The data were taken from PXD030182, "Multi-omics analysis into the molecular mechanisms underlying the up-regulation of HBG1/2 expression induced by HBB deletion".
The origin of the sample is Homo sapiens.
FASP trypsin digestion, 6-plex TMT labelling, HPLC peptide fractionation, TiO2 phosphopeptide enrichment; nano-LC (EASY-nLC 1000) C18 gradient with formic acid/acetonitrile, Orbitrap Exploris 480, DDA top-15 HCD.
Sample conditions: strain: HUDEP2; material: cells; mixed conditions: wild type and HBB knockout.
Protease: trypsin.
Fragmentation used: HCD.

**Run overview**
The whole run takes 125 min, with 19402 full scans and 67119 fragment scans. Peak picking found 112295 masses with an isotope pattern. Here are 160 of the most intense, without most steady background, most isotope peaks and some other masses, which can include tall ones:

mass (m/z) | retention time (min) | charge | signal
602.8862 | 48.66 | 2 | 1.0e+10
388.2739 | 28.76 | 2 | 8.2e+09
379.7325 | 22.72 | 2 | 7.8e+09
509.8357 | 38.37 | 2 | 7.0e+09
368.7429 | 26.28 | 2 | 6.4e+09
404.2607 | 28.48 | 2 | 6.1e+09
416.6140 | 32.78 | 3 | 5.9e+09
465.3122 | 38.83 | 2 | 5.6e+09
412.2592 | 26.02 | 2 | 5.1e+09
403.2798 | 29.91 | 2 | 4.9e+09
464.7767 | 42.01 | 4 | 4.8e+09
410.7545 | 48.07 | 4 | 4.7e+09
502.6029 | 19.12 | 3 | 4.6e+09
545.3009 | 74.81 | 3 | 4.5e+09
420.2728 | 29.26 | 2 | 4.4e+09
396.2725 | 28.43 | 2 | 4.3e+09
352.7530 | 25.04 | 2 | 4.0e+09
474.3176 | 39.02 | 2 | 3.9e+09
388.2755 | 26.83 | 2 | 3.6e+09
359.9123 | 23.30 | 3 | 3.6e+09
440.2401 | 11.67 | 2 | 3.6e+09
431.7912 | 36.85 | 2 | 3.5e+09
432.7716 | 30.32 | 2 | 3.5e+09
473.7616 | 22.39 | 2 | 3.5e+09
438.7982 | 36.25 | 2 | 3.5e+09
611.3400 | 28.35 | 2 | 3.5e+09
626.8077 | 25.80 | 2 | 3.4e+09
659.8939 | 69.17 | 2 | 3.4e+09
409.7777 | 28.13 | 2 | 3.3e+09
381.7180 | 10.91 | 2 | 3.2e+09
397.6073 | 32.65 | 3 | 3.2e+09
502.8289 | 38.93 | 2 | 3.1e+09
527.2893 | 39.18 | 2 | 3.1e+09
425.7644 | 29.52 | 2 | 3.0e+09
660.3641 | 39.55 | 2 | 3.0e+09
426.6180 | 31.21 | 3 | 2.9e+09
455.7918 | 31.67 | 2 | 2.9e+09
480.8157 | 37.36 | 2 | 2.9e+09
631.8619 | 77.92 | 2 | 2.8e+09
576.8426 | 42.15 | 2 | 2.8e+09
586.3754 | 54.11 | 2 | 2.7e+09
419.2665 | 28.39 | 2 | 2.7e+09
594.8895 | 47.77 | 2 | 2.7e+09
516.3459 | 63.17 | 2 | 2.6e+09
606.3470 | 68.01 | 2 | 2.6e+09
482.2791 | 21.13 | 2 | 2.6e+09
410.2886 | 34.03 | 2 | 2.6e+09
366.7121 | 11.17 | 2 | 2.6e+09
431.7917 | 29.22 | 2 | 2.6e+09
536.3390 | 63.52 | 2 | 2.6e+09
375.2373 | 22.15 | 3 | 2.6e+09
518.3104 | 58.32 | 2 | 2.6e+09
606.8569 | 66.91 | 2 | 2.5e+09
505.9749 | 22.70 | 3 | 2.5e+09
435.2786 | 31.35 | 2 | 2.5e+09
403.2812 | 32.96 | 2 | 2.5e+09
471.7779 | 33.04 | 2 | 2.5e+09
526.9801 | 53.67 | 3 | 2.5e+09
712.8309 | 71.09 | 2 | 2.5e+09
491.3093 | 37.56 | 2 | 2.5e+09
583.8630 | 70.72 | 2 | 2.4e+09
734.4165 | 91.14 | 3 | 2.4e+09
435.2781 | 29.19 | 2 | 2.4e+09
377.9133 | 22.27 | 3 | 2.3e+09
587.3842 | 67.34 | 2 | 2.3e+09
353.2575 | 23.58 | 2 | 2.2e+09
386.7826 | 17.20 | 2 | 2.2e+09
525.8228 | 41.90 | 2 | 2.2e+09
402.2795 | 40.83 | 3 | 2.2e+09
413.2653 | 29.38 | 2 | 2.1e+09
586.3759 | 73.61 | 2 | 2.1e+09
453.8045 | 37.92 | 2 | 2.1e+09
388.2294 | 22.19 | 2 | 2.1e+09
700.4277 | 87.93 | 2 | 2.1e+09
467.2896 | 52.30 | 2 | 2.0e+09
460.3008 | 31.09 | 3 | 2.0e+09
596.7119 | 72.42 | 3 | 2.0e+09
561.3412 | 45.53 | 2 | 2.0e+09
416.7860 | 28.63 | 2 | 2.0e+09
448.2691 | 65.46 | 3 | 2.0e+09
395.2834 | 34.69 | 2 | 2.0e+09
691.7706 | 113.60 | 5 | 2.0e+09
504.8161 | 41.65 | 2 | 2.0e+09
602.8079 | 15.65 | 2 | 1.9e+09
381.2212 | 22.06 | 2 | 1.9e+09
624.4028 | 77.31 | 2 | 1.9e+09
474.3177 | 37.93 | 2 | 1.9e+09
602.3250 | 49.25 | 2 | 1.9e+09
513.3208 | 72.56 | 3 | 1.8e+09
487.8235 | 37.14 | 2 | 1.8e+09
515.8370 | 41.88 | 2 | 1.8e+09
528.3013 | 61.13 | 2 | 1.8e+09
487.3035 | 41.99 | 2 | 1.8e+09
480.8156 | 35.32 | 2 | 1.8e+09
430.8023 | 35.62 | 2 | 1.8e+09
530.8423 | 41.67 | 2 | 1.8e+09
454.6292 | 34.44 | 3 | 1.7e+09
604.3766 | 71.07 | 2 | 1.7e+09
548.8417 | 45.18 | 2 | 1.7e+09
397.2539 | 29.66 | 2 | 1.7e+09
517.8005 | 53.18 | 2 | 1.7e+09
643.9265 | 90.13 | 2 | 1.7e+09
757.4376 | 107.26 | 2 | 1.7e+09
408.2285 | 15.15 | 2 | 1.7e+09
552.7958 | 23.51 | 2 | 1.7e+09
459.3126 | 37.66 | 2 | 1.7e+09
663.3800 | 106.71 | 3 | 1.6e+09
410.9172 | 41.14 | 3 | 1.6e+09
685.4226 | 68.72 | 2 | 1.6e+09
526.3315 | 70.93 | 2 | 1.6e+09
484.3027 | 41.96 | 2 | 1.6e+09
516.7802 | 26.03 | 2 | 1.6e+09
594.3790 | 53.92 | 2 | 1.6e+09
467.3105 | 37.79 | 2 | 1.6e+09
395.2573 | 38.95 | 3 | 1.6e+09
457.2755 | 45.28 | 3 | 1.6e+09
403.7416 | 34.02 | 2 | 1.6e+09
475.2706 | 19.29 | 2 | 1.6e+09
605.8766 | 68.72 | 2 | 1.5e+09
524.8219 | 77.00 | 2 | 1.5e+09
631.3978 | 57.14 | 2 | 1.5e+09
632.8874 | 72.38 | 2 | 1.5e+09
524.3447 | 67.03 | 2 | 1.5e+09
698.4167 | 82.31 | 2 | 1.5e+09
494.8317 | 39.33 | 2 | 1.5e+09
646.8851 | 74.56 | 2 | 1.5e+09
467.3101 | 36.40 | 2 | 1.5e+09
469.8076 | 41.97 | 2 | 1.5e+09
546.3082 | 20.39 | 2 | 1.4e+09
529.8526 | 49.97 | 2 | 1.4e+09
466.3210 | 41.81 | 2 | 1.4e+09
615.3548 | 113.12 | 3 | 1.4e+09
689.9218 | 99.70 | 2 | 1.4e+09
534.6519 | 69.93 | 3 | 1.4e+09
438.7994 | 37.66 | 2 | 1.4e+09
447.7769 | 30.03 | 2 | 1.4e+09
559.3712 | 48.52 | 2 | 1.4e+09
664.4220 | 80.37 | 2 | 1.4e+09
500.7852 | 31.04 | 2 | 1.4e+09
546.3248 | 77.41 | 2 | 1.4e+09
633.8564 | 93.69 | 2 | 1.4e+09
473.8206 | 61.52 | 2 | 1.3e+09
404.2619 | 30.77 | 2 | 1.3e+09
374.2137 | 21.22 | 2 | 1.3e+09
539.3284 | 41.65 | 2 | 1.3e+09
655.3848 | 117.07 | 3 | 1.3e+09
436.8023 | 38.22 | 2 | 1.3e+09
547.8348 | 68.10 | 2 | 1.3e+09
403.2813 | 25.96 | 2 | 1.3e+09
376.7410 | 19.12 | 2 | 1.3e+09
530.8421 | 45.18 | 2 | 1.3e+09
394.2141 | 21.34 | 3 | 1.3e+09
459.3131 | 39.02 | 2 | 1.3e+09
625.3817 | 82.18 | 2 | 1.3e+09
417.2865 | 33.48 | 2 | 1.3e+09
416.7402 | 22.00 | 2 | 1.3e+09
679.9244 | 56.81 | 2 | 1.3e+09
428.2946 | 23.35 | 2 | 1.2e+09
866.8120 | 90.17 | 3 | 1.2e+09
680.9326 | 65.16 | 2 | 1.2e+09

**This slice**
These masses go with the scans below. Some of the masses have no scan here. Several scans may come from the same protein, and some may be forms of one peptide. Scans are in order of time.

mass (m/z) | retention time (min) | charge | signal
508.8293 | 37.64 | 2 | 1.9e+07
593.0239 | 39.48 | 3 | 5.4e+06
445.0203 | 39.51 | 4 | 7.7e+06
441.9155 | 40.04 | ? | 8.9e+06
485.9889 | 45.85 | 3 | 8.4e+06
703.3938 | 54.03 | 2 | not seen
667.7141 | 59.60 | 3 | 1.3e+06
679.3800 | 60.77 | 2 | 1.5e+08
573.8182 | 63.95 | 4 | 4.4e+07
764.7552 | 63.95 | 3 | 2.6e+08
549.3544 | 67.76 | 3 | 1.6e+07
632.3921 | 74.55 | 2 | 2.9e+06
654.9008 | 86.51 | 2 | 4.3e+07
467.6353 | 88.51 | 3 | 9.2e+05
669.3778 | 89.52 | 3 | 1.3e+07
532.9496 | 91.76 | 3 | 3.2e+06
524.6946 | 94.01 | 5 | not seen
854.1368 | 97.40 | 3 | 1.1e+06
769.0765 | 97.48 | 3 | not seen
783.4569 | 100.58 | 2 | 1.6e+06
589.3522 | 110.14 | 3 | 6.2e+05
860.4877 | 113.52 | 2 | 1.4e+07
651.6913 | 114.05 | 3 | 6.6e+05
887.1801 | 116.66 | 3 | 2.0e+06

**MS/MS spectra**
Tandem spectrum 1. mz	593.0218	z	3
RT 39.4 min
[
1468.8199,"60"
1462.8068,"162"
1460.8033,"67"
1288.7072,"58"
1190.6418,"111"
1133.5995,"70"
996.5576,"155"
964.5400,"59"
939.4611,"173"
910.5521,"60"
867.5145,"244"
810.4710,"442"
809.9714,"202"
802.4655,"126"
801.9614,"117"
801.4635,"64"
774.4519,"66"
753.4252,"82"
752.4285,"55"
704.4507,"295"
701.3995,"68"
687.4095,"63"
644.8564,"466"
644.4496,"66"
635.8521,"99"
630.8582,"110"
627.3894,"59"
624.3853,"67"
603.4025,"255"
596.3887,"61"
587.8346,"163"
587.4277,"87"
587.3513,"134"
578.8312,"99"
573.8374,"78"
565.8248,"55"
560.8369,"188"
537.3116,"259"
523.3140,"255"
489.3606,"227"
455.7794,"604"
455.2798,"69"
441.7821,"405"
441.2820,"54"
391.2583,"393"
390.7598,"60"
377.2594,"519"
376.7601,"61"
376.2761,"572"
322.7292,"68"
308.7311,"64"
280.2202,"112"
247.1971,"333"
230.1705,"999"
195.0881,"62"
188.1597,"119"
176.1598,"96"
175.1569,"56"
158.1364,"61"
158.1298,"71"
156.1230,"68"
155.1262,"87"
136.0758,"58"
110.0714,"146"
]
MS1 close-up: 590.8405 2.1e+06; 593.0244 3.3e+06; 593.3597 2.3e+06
Call: [TMT6plex]-K[TMT6plex]GHEYTNIK[TMT6plex]
Confidence: 0.90
Assignments:
  110.07 immonium H
  136.08 immonium Y
  195.09 int GH
  230.17 whole tag
  322.73 b2++
  376.28 y1
  391.26 b3++
  455.78 b4++
  489.36 y2
  537.31 b5++
  578.83 b6-H2O++
  587.35 precursor-NH3+++
  587.43 b1
  587.83 b6++
  603.40 y3
  635.85 b7-H2O++
  644.45 b2
  644.86 b7++
  701.40 b8++
  704.45 y4
  867.51 y5
  910.55 b4
  996.56 y6
  1190.64 y8
  1288.71 b7

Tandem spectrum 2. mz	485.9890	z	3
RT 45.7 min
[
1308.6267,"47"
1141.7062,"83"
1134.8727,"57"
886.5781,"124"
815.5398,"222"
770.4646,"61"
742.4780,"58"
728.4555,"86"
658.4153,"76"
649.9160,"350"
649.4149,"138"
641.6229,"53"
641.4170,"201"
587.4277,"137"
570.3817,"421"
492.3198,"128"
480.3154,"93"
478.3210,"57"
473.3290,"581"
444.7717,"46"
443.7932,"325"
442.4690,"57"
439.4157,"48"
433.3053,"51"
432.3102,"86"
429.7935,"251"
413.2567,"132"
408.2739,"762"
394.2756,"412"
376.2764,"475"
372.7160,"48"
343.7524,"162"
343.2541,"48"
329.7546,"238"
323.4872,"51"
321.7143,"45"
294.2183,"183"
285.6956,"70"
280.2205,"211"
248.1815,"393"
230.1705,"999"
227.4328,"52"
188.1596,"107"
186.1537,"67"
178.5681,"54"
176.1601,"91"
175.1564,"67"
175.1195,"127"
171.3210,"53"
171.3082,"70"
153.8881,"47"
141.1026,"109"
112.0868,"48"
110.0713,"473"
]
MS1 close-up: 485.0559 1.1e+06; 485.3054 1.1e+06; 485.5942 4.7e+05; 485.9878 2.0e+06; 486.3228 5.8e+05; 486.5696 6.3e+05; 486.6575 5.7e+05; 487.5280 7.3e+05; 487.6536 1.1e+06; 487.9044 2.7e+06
Call: [TMT6plex]-K[TMT6plex]VEAPPK[TMT6plex]
Confidence: 0.99
Assignments:
  230.17 whole tag
  285.70 y3++
  294.22 b1++
  343.75 b2++
  376.28 y1
  408.27 b3++
  443.79 b4++
  473.33 y2
  480.32 precursor-NH3+++
  492.32 b5++
  570.38 y3
  587.43 b1
  641.42 y4
  770.46 y5
  815.54 b3
  886.58 b4

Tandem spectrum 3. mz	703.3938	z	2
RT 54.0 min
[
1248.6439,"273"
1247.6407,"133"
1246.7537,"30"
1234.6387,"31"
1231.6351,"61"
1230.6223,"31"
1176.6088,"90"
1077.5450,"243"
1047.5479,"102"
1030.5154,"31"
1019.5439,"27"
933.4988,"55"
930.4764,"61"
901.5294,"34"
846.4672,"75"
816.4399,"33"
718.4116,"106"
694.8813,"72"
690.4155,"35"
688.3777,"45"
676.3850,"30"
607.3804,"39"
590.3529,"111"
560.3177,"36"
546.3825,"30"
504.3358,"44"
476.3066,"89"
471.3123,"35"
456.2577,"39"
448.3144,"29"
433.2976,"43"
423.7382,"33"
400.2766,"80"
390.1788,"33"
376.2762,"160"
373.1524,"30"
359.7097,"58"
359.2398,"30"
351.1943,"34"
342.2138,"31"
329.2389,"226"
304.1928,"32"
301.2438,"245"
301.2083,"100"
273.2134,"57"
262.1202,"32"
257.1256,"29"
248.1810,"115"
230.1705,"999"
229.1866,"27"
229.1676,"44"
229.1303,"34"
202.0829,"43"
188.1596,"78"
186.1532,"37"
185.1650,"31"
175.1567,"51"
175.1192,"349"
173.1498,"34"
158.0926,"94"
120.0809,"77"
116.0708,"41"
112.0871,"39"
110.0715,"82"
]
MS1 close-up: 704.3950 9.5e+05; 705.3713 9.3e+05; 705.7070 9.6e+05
Call: [TMT6plex]-VFNQQSNLAR
Confidence: 0.99
Assignments:
  112.09 immonium R-NH3
  120.08 immonium F
  158.09 y1-NH3
  175.12 y1
  202.08 int SN
  229.13 y2-NH3
  230.17 whole tag
  257.13 int QQ
  262.12 int FN
  301.24 a1
  329.24 b1
  342.21 y3-NH3
  359.24 y3
  390.18 int FNQ
  448.31 a2
  456.26 y4-NH3
  476.31 b2
  560.32 y5
  590.35 b3
  688.38 y6
  690.42 a4
  694.88 precursor-NH3++
  718.41 b4
  816.44 y7
  846.47 b5
  930.48 y8
  933.50 b6
  1019.54 a7
  1030.52 b7-NH3
  1047.55 b7
  1077.55 y9

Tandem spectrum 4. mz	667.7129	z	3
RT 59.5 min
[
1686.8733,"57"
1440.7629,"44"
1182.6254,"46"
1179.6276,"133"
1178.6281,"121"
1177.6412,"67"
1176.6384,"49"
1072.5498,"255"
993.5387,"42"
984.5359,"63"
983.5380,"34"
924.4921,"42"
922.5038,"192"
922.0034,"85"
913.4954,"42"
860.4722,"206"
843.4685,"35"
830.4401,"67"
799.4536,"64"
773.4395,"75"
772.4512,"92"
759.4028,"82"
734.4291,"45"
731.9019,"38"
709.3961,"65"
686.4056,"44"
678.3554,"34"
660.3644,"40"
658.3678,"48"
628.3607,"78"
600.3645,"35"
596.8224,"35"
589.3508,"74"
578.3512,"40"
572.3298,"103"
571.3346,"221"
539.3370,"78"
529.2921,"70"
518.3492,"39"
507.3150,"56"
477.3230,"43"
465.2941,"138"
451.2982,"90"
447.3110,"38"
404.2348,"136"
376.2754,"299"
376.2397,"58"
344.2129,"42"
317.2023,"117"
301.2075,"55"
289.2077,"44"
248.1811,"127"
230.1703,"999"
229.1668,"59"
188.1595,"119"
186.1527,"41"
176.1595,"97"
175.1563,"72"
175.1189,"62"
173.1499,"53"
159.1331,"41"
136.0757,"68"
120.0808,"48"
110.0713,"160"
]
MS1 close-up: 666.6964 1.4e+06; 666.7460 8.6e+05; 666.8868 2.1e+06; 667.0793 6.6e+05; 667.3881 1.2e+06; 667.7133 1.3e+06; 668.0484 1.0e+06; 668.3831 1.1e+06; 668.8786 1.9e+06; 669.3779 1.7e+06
Call: [TMT6plex]-SSPAK[TMT6plex]PDSSFYK[TMT6plex]
Confidence: 0.99
Assignments:
  120.08 immonium F
  136.08 immonium Y
  230.17 whole tag
  289.21 a1
  317.20 b1
  376.24 a2
  376.28 y1
  404.23 b2
  465.29 b5++
  539.34 y2
  571.33 b7++
  572.33 b4
  658.37 b9++
  686.41 y3
  731.90 b10++
  773.44 y4
  799.45 y10++
  860.47 y5
  1072.55 y7

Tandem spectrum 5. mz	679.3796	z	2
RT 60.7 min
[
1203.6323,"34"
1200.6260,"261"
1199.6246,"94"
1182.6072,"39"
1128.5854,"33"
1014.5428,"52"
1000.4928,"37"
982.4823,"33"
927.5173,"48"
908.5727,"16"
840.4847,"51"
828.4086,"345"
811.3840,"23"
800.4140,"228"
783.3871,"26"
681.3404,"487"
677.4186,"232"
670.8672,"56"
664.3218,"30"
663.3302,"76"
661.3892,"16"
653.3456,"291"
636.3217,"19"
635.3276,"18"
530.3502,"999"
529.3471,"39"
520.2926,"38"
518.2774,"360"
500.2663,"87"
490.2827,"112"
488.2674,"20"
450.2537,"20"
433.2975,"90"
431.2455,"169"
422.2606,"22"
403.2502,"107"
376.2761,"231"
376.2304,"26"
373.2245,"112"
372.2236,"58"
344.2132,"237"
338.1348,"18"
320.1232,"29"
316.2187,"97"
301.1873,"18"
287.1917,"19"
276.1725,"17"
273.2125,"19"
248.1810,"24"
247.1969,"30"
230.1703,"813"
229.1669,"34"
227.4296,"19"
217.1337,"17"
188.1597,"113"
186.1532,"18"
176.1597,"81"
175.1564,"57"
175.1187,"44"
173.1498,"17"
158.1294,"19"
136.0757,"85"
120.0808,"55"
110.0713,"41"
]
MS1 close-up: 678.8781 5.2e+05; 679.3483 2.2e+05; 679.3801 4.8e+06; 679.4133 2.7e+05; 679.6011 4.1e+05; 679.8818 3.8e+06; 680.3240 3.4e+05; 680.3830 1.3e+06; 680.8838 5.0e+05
Call: [TMT6plex]-NSSYFPGK[TMT6plex]
Confidence: 0.99
Assignments:
  120.08 immonium F
  136.08 immonium Y
  230.17 whole tag
  316.22 a1
  320.12 int SSY-H2O
  338.13 int SSY
  344.21 b1
  376.28 y1
  403.25 a2
  431.25 b2
  433.30 y2
  490.28 a3
  500.27 b3-H2O
  518.28 b3
  530.35 y3
  653.35 a4
  663.33 b4-H2O
  670.87 precursor-NH3++
  677.42 y4
  681.34 b4
  800.41 a5
  811.38 b5-NH3
  828.41 b5
  840.48 y5
  927.52 y6
  982.48 b7
  1014.54 y7

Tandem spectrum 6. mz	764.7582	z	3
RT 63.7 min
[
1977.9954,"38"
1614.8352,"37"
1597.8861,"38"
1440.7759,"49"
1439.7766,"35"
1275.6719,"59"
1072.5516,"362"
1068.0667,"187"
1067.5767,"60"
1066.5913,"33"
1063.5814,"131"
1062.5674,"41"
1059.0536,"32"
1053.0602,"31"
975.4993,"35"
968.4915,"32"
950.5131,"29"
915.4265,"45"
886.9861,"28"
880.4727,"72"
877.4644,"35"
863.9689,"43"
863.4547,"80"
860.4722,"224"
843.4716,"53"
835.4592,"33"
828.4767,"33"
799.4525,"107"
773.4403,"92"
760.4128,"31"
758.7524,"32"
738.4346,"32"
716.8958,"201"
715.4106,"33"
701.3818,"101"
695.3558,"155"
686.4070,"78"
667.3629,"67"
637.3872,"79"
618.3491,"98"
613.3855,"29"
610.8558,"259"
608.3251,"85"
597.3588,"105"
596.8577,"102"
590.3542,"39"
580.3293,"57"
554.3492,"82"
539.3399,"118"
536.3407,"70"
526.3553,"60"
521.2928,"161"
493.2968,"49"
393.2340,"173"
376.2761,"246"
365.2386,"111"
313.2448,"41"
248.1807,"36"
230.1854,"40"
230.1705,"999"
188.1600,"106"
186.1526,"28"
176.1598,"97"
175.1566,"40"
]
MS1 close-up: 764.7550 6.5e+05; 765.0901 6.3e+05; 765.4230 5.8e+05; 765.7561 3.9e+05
Against scan 4, this peptide measures about 291.14 Da heavier. Recurring here: that scan's y1, y2, y3, y4, y5, y7 and y10++. Moved by the same mass, divided by the ion's charge: that scan's b1 to 608.33 (b3 here), b2 to 695.36 (b4 here), b4 to 863.45 (b6 here), b5++ to 610.86 (b7++ here), b7++ to 716.90 (b9++ here).
Call: [TMT6plex]-YQSSPAK[TMT6plex]PDSSFYK[TMT6plex]
Confidence: 0.99
Assignments:
  230.17 whole tag
  365.24 a1
  376.28 y1
  393.23 b1
  493.30 a2
  521.29 b2
  526.36 int PAK[TMT6plex]
  539.34 y2
  580.33 a3
  608.33 b3
  610.86 b7++
  613.39 int SPAK[TMT6plex]
  667.36 a4
  686.41 y3
  695.36 b4
  715.41 y8++
  716.90 b9++
  738.43 int PAK[TMT6plex]PD
  758.75 precursor-H2O+++
  760.41 b10++
  773.44 y4
  799.45 y10++
  860.47 y5
  863.45 b6
  877.46 b12++
  950.51 y13++
  975.50 y6
  1072.55 y7

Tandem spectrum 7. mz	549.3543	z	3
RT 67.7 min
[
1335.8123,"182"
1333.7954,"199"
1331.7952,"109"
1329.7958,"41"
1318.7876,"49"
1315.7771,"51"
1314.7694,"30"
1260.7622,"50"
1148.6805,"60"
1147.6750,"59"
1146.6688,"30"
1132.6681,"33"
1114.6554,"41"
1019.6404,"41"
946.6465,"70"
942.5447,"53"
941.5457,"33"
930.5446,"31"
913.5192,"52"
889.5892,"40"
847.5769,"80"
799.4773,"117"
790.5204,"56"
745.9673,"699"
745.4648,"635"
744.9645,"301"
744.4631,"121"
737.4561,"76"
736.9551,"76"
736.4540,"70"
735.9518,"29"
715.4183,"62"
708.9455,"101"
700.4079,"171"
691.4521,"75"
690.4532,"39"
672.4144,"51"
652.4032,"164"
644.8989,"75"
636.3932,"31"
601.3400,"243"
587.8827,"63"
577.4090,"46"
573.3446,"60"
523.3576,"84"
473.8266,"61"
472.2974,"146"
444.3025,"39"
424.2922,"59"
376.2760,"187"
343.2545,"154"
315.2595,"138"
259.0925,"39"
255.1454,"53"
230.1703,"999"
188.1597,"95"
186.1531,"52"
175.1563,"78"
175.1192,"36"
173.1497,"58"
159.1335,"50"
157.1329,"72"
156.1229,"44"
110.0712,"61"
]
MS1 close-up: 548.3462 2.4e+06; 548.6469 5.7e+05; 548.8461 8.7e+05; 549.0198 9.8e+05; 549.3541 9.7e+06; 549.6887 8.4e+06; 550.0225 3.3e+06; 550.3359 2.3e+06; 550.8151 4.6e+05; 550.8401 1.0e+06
Call: [TMT6plex]-LEEVVNK[TMT6plex]K[TMT6plex]
Confidence: 0.99
Assignments:
  230.17 whole tag
  315.26 a1
  343.25 b1
  376.28 y1
  424.29 y3++
  444.30 a2
  472.30 b2
  473.83 y4++
  523.36 y5++
  573.34 a3
  587.88 y6++
  601.34 b3
  652.40 y7++
  672.41 a4
  700.41 b4
  799.48 b5
  847.58 y3
  913.52 b6
  946.65 y4

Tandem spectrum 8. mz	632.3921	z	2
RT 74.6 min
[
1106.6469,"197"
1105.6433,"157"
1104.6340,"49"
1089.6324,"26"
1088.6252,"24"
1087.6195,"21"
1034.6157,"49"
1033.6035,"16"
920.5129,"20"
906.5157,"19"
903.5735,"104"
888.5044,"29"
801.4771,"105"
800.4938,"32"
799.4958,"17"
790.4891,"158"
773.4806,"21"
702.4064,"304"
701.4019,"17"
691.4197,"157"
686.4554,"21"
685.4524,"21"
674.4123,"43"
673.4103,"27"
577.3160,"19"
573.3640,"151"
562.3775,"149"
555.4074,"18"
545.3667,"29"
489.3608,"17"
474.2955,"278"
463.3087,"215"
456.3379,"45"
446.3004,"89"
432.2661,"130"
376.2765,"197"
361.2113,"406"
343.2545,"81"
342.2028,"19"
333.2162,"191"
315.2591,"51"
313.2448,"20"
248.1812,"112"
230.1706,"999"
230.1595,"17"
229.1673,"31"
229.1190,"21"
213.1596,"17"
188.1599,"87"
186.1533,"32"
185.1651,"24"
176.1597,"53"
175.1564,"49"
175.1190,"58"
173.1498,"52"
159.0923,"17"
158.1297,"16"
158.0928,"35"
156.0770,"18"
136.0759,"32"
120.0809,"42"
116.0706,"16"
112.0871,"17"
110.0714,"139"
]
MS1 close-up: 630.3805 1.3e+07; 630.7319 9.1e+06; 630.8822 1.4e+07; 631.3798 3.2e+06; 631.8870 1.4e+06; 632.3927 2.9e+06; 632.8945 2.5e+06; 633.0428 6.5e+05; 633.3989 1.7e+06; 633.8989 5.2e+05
Call: [TMT6plex]-MIVEVSK[TMT6plex]
Confidence: 0.99
Assignments:
  185.17 int IV-CO
  213.16 int IV
  229.12 int VE
  230.17 whole tag
  333.22 a1
  342.20 int IVE
  361.21 b1
  376.28 y1
  446.30 a2
  463.31 y2
  474.30 b2
  545.37 a3
  562.38 y3
  573.36 b3
  673.41 y4-H2O
  674.41 a4
  691.42 y4
  702.41 b4
  773.48 a5
  790.49 y5
  801.48 b5
  888.50 b6
  903.57 y6

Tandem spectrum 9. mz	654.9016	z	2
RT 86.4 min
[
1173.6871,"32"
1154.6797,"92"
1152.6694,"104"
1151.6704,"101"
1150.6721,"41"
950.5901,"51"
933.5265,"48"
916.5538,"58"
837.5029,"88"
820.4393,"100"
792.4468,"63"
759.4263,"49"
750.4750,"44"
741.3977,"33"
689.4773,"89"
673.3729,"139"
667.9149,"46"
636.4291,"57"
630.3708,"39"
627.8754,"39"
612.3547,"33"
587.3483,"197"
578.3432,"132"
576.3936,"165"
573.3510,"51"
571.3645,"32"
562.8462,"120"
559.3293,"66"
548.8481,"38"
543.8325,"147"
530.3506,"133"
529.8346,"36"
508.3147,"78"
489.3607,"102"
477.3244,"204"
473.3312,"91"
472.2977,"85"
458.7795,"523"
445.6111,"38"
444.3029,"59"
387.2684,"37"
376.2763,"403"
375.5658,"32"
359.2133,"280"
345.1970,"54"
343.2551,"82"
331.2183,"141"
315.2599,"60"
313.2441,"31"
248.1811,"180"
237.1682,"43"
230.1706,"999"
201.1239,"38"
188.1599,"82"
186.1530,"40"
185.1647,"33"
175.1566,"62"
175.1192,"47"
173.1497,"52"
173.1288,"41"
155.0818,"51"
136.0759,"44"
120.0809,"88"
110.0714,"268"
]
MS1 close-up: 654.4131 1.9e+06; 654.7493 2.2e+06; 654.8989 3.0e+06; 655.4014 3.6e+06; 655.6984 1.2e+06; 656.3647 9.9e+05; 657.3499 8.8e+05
Call: [TMT6plex]-EISNFLK[TMT6plex]
Confidence: 0.99
Assignments:
  120.08 immonium F
  230.17 whole tag
  331.22 a1
  359.21 b1
  376.28 y1
  444.30 a2
  472.30 b2
  489.36 y2
  559.33 b3
  636.43 y3
  673.37 b4
  750.48 y4
  792.45 a5
  820.44 b5
  837.50 y5
  933.53 b6
  950.59 y6
Probably mixed in: [TMT6plex]-DK[TMT6plex]VDVASVIVTK[TMT6plex], charge 3, m/z 654.42; its peaks: y2 477.32, y3 576.39, y4 689.48, b4 916.55, b7 1173.69

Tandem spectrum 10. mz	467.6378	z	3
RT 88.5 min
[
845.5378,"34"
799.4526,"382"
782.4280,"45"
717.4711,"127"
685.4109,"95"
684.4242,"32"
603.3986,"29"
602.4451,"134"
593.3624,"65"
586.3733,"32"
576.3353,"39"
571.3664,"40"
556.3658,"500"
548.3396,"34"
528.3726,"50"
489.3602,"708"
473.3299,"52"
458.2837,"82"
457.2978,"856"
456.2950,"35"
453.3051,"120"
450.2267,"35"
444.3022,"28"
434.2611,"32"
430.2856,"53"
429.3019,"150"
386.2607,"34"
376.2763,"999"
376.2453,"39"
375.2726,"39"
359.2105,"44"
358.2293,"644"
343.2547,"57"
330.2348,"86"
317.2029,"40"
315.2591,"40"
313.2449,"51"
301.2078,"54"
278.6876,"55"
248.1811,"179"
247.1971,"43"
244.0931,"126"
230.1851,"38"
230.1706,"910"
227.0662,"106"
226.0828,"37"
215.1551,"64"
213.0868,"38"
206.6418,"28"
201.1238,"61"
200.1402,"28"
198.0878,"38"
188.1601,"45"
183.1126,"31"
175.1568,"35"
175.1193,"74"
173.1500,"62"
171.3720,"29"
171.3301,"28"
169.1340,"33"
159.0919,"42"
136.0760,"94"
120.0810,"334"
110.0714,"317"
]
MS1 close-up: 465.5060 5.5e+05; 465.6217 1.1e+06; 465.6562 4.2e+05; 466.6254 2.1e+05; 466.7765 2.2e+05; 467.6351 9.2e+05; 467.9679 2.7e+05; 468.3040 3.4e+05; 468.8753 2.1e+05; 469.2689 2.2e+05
Call: [TMT6plex]-QVVQDLLK[TMT6plex]
Confidence: 0.90
Assignments:
  230.17 whole tag
  244.09 int QD
  330.23 a1
  358.23 b1
  376.28 y1
  429.30 a2
  457.30 b2
  489.36 y2
  528.37 a3
  556.37 b3
  602.45 y3
  684.42 b4
  717.47 y4
  782.43 b5-NH3
  799.45 b5
  845.54 y5

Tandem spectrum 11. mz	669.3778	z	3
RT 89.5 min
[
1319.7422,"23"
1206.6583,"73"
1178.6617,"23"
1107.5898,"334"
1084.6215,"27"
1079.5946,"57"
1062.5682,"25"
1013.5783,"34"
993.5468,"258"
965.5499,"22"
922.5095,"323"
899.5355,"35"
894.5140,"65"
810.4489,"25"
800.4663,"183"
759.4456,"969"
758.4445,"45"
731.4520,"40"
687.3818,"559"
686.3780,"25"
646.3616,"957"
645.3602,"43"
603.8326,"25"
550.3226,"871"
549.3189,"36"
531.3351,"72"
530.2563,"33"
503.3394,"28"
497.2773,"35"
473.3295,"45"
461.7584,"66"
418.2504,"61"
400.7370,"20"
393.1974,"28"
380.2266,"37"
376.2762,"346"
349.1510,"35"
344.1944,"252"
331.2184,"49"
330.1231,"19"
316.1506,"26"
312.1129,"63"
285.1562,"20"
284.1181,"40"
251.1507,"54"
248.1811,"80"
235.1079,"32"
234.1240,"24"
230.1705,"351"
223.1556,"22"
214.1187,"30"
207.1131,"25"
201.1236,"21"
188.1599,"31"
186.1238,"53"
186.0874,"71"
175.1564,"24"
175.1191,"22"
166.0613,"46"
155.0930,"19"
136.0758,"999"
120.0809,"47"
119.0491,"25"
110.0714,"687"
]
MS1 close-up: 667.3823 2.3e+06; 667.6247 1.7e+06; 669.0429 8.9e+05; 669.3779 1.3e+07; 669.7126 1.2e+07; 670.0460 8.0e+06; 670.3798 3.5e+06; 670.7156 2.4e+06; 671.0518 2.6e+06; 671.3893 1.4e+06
Call: [+229.1629]-TSLDLYANVIHC[+71.0371]K[+229.1629]
Confidence: 0.90
Assignments:
  110.07 immonium H
  136.08 immonium Y
  186.09 int AN
  186.12 int NV-CO
  201.12 int SL
  207.11 int YA-CO
  214.12 int NV
  223.16 int IH-CO
  230.17 whole tag
  235.11 int YA
  251.15 int IH
  284.12 int HC[+71.0371]-CO
  285.16 int ANV
  312.11 int HC[+71.0371]
  316.15 int SLD
  331.22 b1
  344.19 y3++
  349.15 int YAN
  376.28 y1
  400.74 y4++
  418.25 b2
  503.34 a3
  531.34 b3
  550.32 y2
  646.36 b4
  687.38 y3
  731.45 a5
  759.45 b5
  800.47 y4
  894.51 a6
  899.54 y5
  922.51 b6
  965.55 a7
  993.55 b7
  1013.58 y6
  1079.59 a8
  1084.62 y7
  1107.59 b8
  1178.66 a9
  1206.66 b9
  1319.74 b10

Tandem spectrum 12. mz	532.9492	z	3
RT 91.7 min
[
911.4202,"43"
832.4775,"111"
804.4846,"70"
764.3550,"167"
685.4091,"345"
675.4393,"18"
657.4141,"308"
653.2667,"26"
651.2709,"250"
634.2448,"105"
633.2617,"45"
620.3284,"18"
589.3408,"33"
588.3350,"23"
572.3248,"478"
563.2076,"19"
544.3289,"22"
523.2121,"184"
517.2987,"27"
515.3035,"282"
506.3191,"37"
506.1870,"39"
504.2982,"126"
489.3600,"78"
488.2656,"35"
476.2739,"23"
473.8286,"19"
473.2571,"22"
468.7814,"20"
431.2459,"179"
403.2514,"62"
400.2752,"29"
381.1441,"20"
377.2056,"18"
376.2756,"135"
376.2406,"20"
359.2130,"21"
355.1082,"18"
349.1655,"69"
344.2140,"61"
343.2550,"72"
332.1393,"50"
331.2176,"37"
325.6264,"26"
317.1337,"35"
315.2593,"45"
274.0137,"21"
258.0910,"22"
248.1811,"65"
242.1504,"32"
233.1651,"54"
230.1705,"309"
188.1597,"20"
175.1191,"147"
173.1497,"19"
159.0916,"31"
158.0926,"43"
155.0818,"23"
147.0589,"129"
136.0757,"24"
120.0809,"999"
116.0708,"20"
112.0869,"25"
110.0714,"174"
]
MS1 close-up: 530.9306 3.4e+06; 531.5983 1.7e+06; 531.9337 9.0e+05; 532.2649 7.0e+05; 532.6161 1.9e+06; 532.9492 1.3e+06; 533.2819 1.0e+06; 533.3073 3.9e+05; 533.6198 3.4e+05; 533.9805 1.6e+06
Call: [+229.1629]-LGDGLFLQC[+71.0371]C[+71.0371]R as its M+1 isotope
Confidence: 0.90
Assignments:
  112.09 immonium R-NH3
  120.08 immonium F
  158.09 y1-NH3
  175.12 y1
  230.17 whole tag
  242.15 int LQ
  315.26 a1
  332.14 y2-NH3
  343.26 b1
  349.17 y2
  400.28 b2
  506.19 y3-NH3
  515.30 b3
  523.21 y3
  544.33 a4
  572.32 b4
  633.26 y4-H2O
  634.24 y4-NH3
  651.27 y4
  657.41 a5
  685.41 b5
  764.36 y5
  804.48 a6
  832.48 b6
  911.42 y6

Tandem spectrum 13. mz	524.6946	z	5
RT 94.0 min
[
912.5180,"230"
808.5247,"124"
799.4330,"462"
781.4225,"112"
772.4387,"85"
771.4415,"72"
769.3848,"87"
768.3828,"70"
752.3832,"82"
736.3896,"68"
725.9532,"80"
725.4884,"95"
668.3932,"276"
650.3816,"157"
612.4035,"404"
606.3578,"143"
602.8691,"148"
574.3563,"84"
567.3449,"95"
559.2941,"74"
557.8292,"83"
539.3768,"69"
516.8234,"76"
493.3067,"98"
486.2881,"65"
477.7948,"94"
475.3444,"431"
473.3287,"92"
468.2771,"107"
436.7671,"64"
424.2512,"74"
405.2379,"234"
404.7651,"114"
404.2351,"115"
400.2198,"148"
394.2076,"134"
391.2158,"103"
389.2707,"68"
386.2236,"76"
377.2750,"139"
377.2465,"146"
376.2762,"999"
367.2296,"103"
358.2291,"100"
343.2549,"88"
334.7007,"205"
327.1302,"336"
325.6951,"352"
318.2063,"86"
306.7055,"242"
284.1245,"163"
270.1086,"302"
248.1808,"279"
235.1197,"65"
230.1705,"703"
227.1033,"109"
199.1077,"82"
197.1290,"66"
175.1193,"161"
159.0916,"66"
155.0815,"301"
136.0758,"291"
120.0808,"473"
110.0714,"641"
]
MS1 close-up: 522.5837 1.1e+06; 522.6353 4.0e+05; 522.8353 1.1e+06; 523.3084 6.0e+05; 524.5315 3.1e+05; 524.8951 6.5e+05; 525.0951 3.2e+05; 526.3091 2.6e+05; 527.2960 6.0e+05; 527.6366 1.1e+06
Call: [TMT6plex]-HTVTMIPGDGIGPELM[Oxidation]LHVK[TMT6plex]
Confidence: 0.99
Assignments:
  110.07 immonium H
  155.08 int PG
  199.11 int PE-CO
  227.10 int PE
  230.17 whole tag
  270.11 int PGD
  284.12 int GPE
  306.71 y3++
  325.70 b4-H2O++
  327.13 int PGDG
  334.70 b4++
  367.23 b1
  376.28 y1
  391.22 b5-H2O++
  400.22 b5++
  404.77 y5-CH4SO++
  436.77 y5++
  468.28 b2
  475.34 y2
  493.31 y6++
  557.83 y7++
  567.34 b3
  574.36 y8-CH4SO++
  606.36 y8++
  612.40 y3
  650.38 b4-H2O
  668.39 b4
  725.49 y4
  771.44 a5
  781.42 b5-H2O
  799.43 b5
  808.52 y5-CH4SO
  912.52 b6

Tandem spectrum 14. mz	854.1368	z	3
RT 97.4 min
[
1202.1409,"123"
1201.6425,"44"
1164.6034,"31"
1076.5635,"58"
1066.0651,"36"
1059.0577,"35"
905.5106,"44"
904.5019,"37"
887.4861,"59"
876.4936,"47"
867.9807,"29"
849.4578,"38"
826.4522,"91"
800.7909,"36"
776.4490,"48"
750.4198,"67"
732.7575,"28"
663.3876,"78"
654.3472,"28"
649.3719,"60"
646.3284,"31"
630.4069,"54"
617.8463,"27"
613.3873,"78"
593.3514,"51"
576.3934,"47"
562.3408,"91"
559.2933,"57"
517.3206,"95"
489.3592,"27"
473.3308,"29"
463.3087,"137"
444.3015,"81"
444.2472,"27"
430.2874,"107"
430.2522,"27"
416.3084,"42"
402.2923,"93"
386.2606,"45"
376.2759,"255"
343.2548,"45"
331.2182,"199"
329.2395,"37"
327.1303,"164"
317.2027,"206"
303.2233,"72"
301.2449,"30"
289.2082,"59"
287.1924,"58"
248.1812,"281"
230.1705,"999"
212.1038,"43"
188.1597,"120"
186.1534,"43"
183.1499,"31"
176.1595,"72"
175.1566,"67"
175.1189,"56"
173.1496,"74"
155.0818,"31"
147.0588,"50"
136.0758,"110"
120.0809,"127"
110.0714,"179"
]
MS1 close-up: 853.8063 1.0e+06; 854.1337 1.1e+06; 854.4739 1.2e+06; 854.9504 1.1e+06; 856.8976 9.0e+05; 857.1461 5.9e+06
Call: no peptide assigned

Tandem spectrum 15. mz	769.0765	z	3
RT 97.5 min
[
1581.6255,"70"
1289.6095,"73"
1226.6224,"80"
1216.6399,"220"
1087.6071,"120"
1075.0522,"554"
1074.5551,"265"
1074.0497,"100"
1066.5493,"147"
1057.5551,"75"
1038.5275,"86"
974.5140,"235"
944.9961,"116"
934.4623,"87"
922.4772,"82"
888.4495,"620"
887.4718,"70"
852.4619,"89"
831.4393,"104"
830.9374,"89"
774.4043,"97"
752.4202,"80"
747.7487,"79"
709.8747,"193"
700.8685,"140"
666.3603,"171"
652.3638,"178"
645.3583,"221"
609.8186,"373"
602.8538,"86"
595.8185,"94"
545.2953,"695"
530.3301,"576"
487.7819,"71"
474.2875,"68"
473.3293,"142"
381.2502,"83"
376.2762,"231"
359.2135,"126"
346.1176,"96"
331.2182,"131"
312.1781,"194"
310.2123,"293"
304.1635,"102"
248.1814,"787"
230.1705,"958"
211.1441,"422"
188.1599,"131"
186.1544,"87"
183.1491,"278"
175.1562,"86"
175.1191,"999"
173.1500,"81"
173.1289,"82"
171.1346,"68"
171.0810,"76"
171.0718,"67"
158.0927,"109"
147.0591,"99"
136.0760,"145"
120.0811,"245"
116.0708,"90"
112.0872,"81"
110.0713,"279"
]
Call: [TMT6plex]-EEK[TMT6plex]EDEISLEDLIER
Confidence: 0.99
Assignments:
  112.09 immonium R-NH3
  158.09 y1-NH3
  175.12 y1
  230.17 whole tag
  304.16 y2
  331.22 a1
  359.21 b1
  487.78 b4++
  530.33 y4
  545.30 b5++
  609.82 b6++
  645.36 y5
  666.36 b7++
  700.87 b8-H2O++
  709.87 b8++
  774.40 y6
  830.94 b10++
  831.44 b10++ M+1
  888.45 b11++
  945.00 b12++
  974.51 y8
  1057.56 b14-NH3++
  1087.61 y9
  1216.64 y10

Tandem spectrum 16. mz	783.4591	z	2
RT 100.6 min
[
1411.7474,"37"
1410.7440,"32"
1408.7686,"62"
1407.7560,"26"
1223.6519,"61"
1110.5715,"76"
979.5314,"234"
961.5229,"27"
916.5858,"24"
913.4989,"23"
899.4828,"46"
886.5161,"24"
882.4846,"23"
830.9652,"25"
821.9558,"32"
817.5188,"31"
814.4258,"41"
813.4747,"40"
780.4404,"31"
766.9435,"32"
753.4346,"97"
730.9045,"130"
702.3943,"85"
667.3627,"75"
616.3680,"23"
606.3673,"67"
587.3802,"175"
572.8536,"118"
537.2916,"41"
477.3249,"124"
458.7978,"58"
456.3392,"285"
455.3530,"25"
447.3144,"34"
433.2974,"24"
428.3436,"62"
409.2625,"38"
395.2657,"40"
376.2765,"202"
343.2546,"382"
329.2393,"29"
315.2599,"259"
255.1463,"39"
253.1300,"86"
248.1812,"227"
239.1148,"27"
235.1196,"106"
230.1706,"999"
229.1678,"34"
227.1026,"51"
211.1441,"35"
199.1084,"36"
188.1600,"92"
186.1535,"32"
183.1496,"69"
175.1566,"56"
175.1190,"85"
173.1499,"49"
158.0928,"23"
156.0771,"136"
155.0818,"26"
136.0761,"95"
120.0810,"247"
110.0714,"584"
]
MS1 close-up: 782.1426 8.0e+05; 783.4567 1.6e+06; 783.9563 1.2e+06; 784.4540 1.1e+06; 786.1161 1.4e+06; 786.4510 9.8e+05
Call: [TMT6plex]-IIMPEFETK[TMT6plex]
Confidence: 0.99
Assignments:
  120.08 immonium F
  230.17 whole tag
  315.26 a1
  343.25 b1
  376.28 y1
  428.34 a2
  456.34 b2
  477.32 y2
  587.38 b3
  606.37 y3
  753.43 y4
  813.47 b5
  882.48 y5
  961.52 y6-H2O
  979.53 y6
  1110.57 y7
  1223.65 y8

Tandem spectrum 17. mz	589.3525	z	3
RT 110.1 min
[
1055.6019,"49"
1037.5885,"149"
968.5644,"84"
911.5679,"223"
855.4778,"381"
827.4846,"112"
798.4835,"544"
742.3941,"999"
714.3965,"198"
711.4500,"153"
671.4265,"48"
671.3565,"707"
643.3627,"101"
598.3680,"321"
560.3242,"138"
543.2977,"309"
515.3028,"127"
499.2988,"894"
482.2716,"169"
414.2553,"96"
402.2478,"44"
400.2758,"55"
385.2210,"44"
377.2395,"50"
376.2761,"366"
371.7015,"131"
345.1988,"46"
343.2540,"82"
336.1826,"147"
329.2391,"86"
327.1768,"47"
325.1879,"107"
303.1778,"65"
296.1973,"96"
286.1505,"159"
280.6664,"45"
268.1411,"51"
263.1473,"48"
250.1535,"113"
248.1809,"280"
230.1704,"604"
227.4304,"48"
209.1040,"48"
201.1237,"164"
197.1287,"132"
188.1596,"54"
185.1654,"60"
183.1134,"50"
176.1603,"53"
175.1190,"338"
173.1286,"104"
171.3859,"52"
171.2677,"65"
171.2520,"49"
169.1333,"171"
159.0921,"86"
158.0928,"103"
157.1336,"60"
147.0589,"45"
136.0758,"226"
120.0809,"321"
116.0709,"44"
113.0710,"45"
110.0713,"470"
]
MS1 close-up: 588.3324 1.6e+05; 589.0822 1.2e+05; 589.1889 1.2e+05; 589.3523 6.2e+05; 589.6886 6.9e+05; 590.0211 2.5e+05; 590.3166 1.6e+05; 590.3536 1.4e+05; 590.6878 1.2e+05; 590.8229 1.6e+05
Call: [TMT6plex]-PSEQALLSLVPVQR
Confidence: 0.99
Assignments:
  158.09 y1-NH3
  169.13 int VP-CO
  173.13 int LS-CO
  175.12 y1
  183.11 int LS-H2O
  197.13 int VP
  201.12 int LS
  230.17 whole tag
  250.15 y4++
  286.15 y2-NH3
  296.20 int VPV
  303.18 y2
  325.19 int PVQ
  385.22 y3-NH3
  402.25 y3
  414.26 b2
  482.27 y4-NH3
  499.30 y4
  515.30 a3
  543.30 b3
  598.37 y5
  643.36 a4
  671.36 b4
  711.45 y6
  714.40 a5
  742.39 b5
  798.48 y7
  827.48 a6
  855.48 b6
  911.57 y8
  968.56 b7
  1037.59 b8-H2O
  1055.60 b8

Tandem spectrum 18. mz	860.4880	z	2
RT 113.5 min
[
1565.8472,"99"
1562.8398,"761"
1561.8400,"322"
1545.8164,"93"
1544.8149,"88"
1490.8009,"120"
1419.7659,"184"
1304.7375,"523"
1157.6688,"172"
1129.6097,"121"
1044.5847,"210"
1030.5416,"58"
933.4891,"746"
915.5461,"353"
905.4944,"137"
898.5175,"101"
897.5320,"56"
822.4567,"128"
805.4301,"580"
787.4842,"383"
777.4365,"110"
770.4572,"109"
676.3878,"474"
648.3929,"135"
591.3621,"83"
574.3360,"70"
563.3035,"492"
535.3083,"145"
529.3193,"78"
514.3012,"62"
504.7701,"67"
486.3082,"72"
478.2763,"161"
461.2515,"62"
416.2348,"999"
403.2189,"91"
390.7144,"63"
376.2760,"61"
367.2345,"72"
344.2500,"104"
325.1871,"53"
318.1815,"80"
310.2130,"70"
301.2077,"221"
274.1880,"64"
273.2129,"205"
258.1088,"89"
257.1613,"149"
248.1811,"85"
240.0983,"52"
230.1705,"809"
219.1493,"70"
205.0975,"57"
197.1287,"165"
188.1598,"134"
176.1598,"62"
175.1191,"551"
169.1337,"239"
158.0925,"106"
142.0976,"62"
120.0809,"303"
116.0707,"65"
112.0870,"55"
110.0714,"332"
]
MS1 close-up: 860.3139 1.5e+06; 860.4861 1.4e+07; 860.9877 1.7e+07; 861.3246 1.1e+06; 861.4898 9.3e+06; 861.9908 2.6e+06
Call: [TMT6plex]-ADFLEQPVLGFVR
Confidence: 0.99
Assignments:
  112.09 immonium R-NH3
  120.08 immonium F
  158.09 y1-NH3
  169.13 int PV-CO
  175.12 y1
  197.13 int PV
  205.10 int GF
  230.17 whole tag
  240.10 int EQ-H2O
  257.16 y2-NH3
  258.11 int EQ
  273.21 a1
  274.19 y2
  301.21 b1
  310.21 int PVL
  318.18 int LGF
  325.19 int QPV
  367.23 int PVLG
  416.23 b2
  461.25 y4-NH3
  478.28 y4
  514.30 int PVLGF
  535.31 a3
  563.30 b3
  574.34 y5-NH3
  591.36 y5
  648.39 a4
  676.39 b4
  770.46 y7-NH3
  777.44 a5
  787.48 y7
  805.43 b5
  898.52 y8-NH3
  905.49 a6
  915.55 y8
  933.49 b6
  1030.54 b7
  1044.58 y9
  1129.61 b8
  1157.67 y10
  1304.74 y11
  1419.77 y12

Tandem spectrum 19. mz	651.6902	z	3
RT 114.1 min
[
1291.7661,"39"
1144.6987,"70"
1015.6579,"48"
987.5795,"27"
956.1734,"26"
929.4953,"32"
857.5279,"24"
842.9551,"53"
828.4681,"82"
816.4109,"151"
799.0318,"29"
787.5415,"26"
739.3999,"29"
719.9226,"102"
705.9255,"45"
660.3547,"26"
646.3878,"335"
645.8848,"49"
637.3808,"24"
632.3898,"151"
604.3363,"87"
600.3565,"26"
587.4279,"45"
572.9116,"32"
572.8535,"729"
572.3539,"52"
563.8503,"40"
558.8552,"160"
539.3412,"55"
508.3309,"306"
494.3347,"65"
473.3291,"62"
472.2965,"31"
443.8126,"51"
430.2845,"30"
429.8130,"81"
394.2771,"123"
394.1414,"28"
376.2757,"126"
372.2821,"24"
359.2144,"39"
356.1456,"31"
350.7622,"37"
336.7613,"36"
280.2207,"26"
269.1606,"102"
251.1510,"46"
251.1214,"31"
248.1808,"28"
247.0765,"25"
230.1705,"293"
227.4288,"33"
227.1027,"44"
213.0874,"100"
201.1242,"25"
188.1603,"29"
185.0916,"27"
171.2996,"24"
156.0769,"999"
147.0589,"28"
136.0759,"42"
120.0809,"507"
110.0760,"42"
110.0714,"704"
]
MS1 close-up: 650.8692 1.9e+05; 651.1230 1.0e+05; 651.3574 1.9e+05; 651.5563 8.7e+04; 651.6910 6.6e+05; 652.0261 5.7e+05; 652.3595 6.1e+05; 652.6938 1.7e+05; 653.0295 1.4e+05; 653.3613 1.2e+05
Call: not identified

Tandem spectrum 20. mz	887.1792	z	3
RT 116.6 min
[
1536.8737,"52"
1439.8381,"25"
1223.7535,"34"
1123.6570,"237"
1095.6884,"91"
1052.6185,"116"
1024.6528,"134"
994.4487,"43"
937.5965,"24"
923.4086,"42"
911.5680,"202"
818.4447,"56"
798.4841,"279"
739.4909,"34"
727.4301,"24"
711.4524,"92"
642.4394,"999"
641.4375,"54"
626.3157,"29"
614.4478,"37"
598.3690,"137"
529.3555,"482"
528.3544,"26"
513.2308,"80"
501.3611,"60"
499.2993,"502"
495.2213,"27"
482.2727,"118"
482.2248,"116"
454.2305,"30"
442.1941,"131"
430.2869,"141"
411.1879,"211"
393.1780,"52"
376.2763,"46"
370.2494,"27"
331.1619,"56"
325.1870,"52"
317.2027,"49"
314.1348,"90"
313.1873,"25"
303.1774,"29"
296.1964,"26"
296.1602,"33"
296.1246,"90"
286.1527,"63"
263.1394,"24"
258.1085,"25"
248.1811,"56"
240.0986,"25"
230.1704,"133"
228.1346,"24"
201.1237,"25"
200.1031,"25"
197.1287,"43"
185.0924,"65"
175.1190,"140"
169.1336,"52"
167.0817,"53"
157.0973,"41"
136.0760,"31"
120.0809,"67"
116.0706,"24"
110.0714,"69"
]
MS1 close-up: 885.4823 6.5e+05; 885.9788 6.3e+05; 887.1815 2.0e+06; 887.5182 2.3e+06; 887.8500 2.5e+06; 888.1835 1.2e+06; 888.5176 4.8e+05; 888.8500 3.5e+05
Compared with scan 17, the neutral mass is about 893.48 Da heavier. Recurring here: that scan's y1, y2, y4, y5, y6, y7 and y8.
Call: [TMT6plex]-SLVLPPTDAPSEQALLSLVPVQR
Confidence: 0.99
Assignments:
  157.10 int PS-CO
  167.08 int PS-H2O
  169.13 int VP-CO
  175.12 y1
  185.09 int PS
  197.13 int VP
  200.10 int QA
  201.12 int LS
  228.13 int VQ
  230.17 whole tag
  240.10 int EQ-H2O
  258.11 int EQ
  286.15 y2-NH3
  296.12 int PTD-H2O
  296.16 int PPT
  296.20 int VPV
  303.18 y2
  313.19 int QAL
  314.13 int PTD
  317.20 b1
  325.19 int PVQ
  411.19 int PPTD
  430.29 b2
  442.19 int PSEQ
  482.22 int PPTDA
  482.27 y4-NH3
  499.30 y4
  501.36 a3
  513.23 int PSEQA
  529.36 b3
  598.37 y5
  614.45 a4
  626.32 int PSEQAL
  642.44 b4
  711.45 y6
  739.49 b5
  798.48 y7
  911.57 y8
  937.60 b7
  1024.65 y9
  1052.62 b8
  1095.69 y10
  1123.66 b9
  1223.75 y11
  1536.87 y14

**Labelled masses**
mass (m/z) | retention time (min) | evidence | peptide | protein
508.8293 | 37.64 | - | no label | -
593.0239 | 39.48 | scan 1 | [TMT6plex]-K[TMT6plex]GHEYTNIK[TMT6plex] | PTPN11
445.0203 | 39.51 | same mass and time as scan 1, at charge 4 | [TMT6plex]-K[TMT6plex]GHEYTNIK[TMT6plex] | PTPN11
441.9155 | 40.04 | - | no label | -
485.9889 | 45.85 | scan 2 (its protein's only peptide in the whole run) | [TMT6plex]-K[TMT6plex]VEAPPK[TMT6plex] | CBX4 (rests on one peptide)
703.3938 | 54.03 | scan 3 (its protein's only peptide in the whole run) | [TMT6plex]-VFNQQSNLAR | ZNF701 (or a close relative) (rests on one peptide)
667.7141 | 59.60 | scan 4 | [TMT6plex]-SSPAK[TMT6plex]PDSSFYK[TMT6plex] | SLC4A1
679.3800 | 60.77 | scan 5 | [TMT6plex]-NSSYFPGK[TMT6plex] | SLC4A1
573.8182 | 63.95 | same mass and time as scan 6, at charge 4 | [TMT6plex]-YQSSPAK[TMT6plex]PDSSFYK[TMT6plex] | SLC4A1
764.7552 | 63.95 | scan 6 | [TMT6plex]-YQSSPAK[TMT6plex]PDSSFYK[TMT6plex] | SLC4A1
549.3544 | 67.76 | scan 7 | [TMT6plex]-LEEVVNK[TMT6plex]K[TMT6plex] | ZC3H15
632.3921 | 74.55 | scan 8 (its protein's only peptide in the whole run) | [TMT6plex]-MIVEVSK[TMT6plex] | DIP2A (rests on one peptide)
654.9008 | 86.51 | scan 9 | [TMT6plex]-EISNFLK[TMT6plex] | OSBPL1A
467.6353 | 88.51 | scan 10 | [TMT6plex]-QVVQDLLK[TMT6plex] | OSBPL1A
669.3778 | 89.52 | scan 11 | [+229.1629]-TSLDLYANVIHC[+71.0371]K[+229.1629] | IDH3G
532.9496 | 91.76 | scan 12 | [+229.1629]-LGDGLFLQC[+71.0371]C[+71.0371]R as its M+1 isotope | IDH3G
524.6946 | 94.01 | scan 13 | [TMT6plex]-HTVTMIPGDGIGPELM[Oxidation]LHVK[TMT6plex] | IDH3G
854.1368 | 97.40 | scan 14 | no label | -
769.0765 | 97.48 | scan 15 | [TMT6plex]-EEK[TMT6plex]EDEISLEDLIER | ZC3H15
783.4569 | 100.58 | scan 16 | [TMT6plex]-IIMPEFETK[TMT6plex] | PTPN11
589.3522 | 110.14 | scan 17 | [TMT6plex]-PSEQALLSLVPVQR | SLC4A1
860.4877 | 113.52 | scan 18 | [TMT6plex]-ADFLEQPVLGFVR | SLC4A1
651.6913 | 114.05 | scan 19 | no label | -
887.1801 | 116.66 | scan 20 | [TMT6plex]-SLVLPPTDAPSEQALLSLVPVQR | SLC4A1

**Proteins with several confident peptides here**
- Scans 1 and 16: 2 peptides of Tyrosine-protein phosphatase non-receptor type 11 (PTPN11, Q06124). These scans cover residues 309-317 and 538-546 of its 593 residues.
- Scans 4, 5, 6, 17, 18 and 20: 6 peptides of Band 3 anion transport protein (SLC4A1, P02730). These scans cover residues 234-246, 318-340, 347-360 and 593-600 of its 911 residues.
- Scans 7 and 15: 2 peptides of Zinc finger CCCH domain-containing protein 15 (ZC3H15, Q8WU90). These scans cover residues 158-165 and 224-238 of its 426 residues.
- Scans 9 and 10: 2 peptides of Oxysterol-binding protein-related protein 1 (OSBPL1A, Q9BXW6). These scans cover residues 62-69 and 376-382 of its 950 residues.
- Scans 11, 12 and 13: 3 peptides of Isocitrate dehydrogenase [NAD] subunit gamma, mitochondrial (IDH3G, P51553). These scans cover residues 55-74, 137-149 and 227-237 of its 393 residues.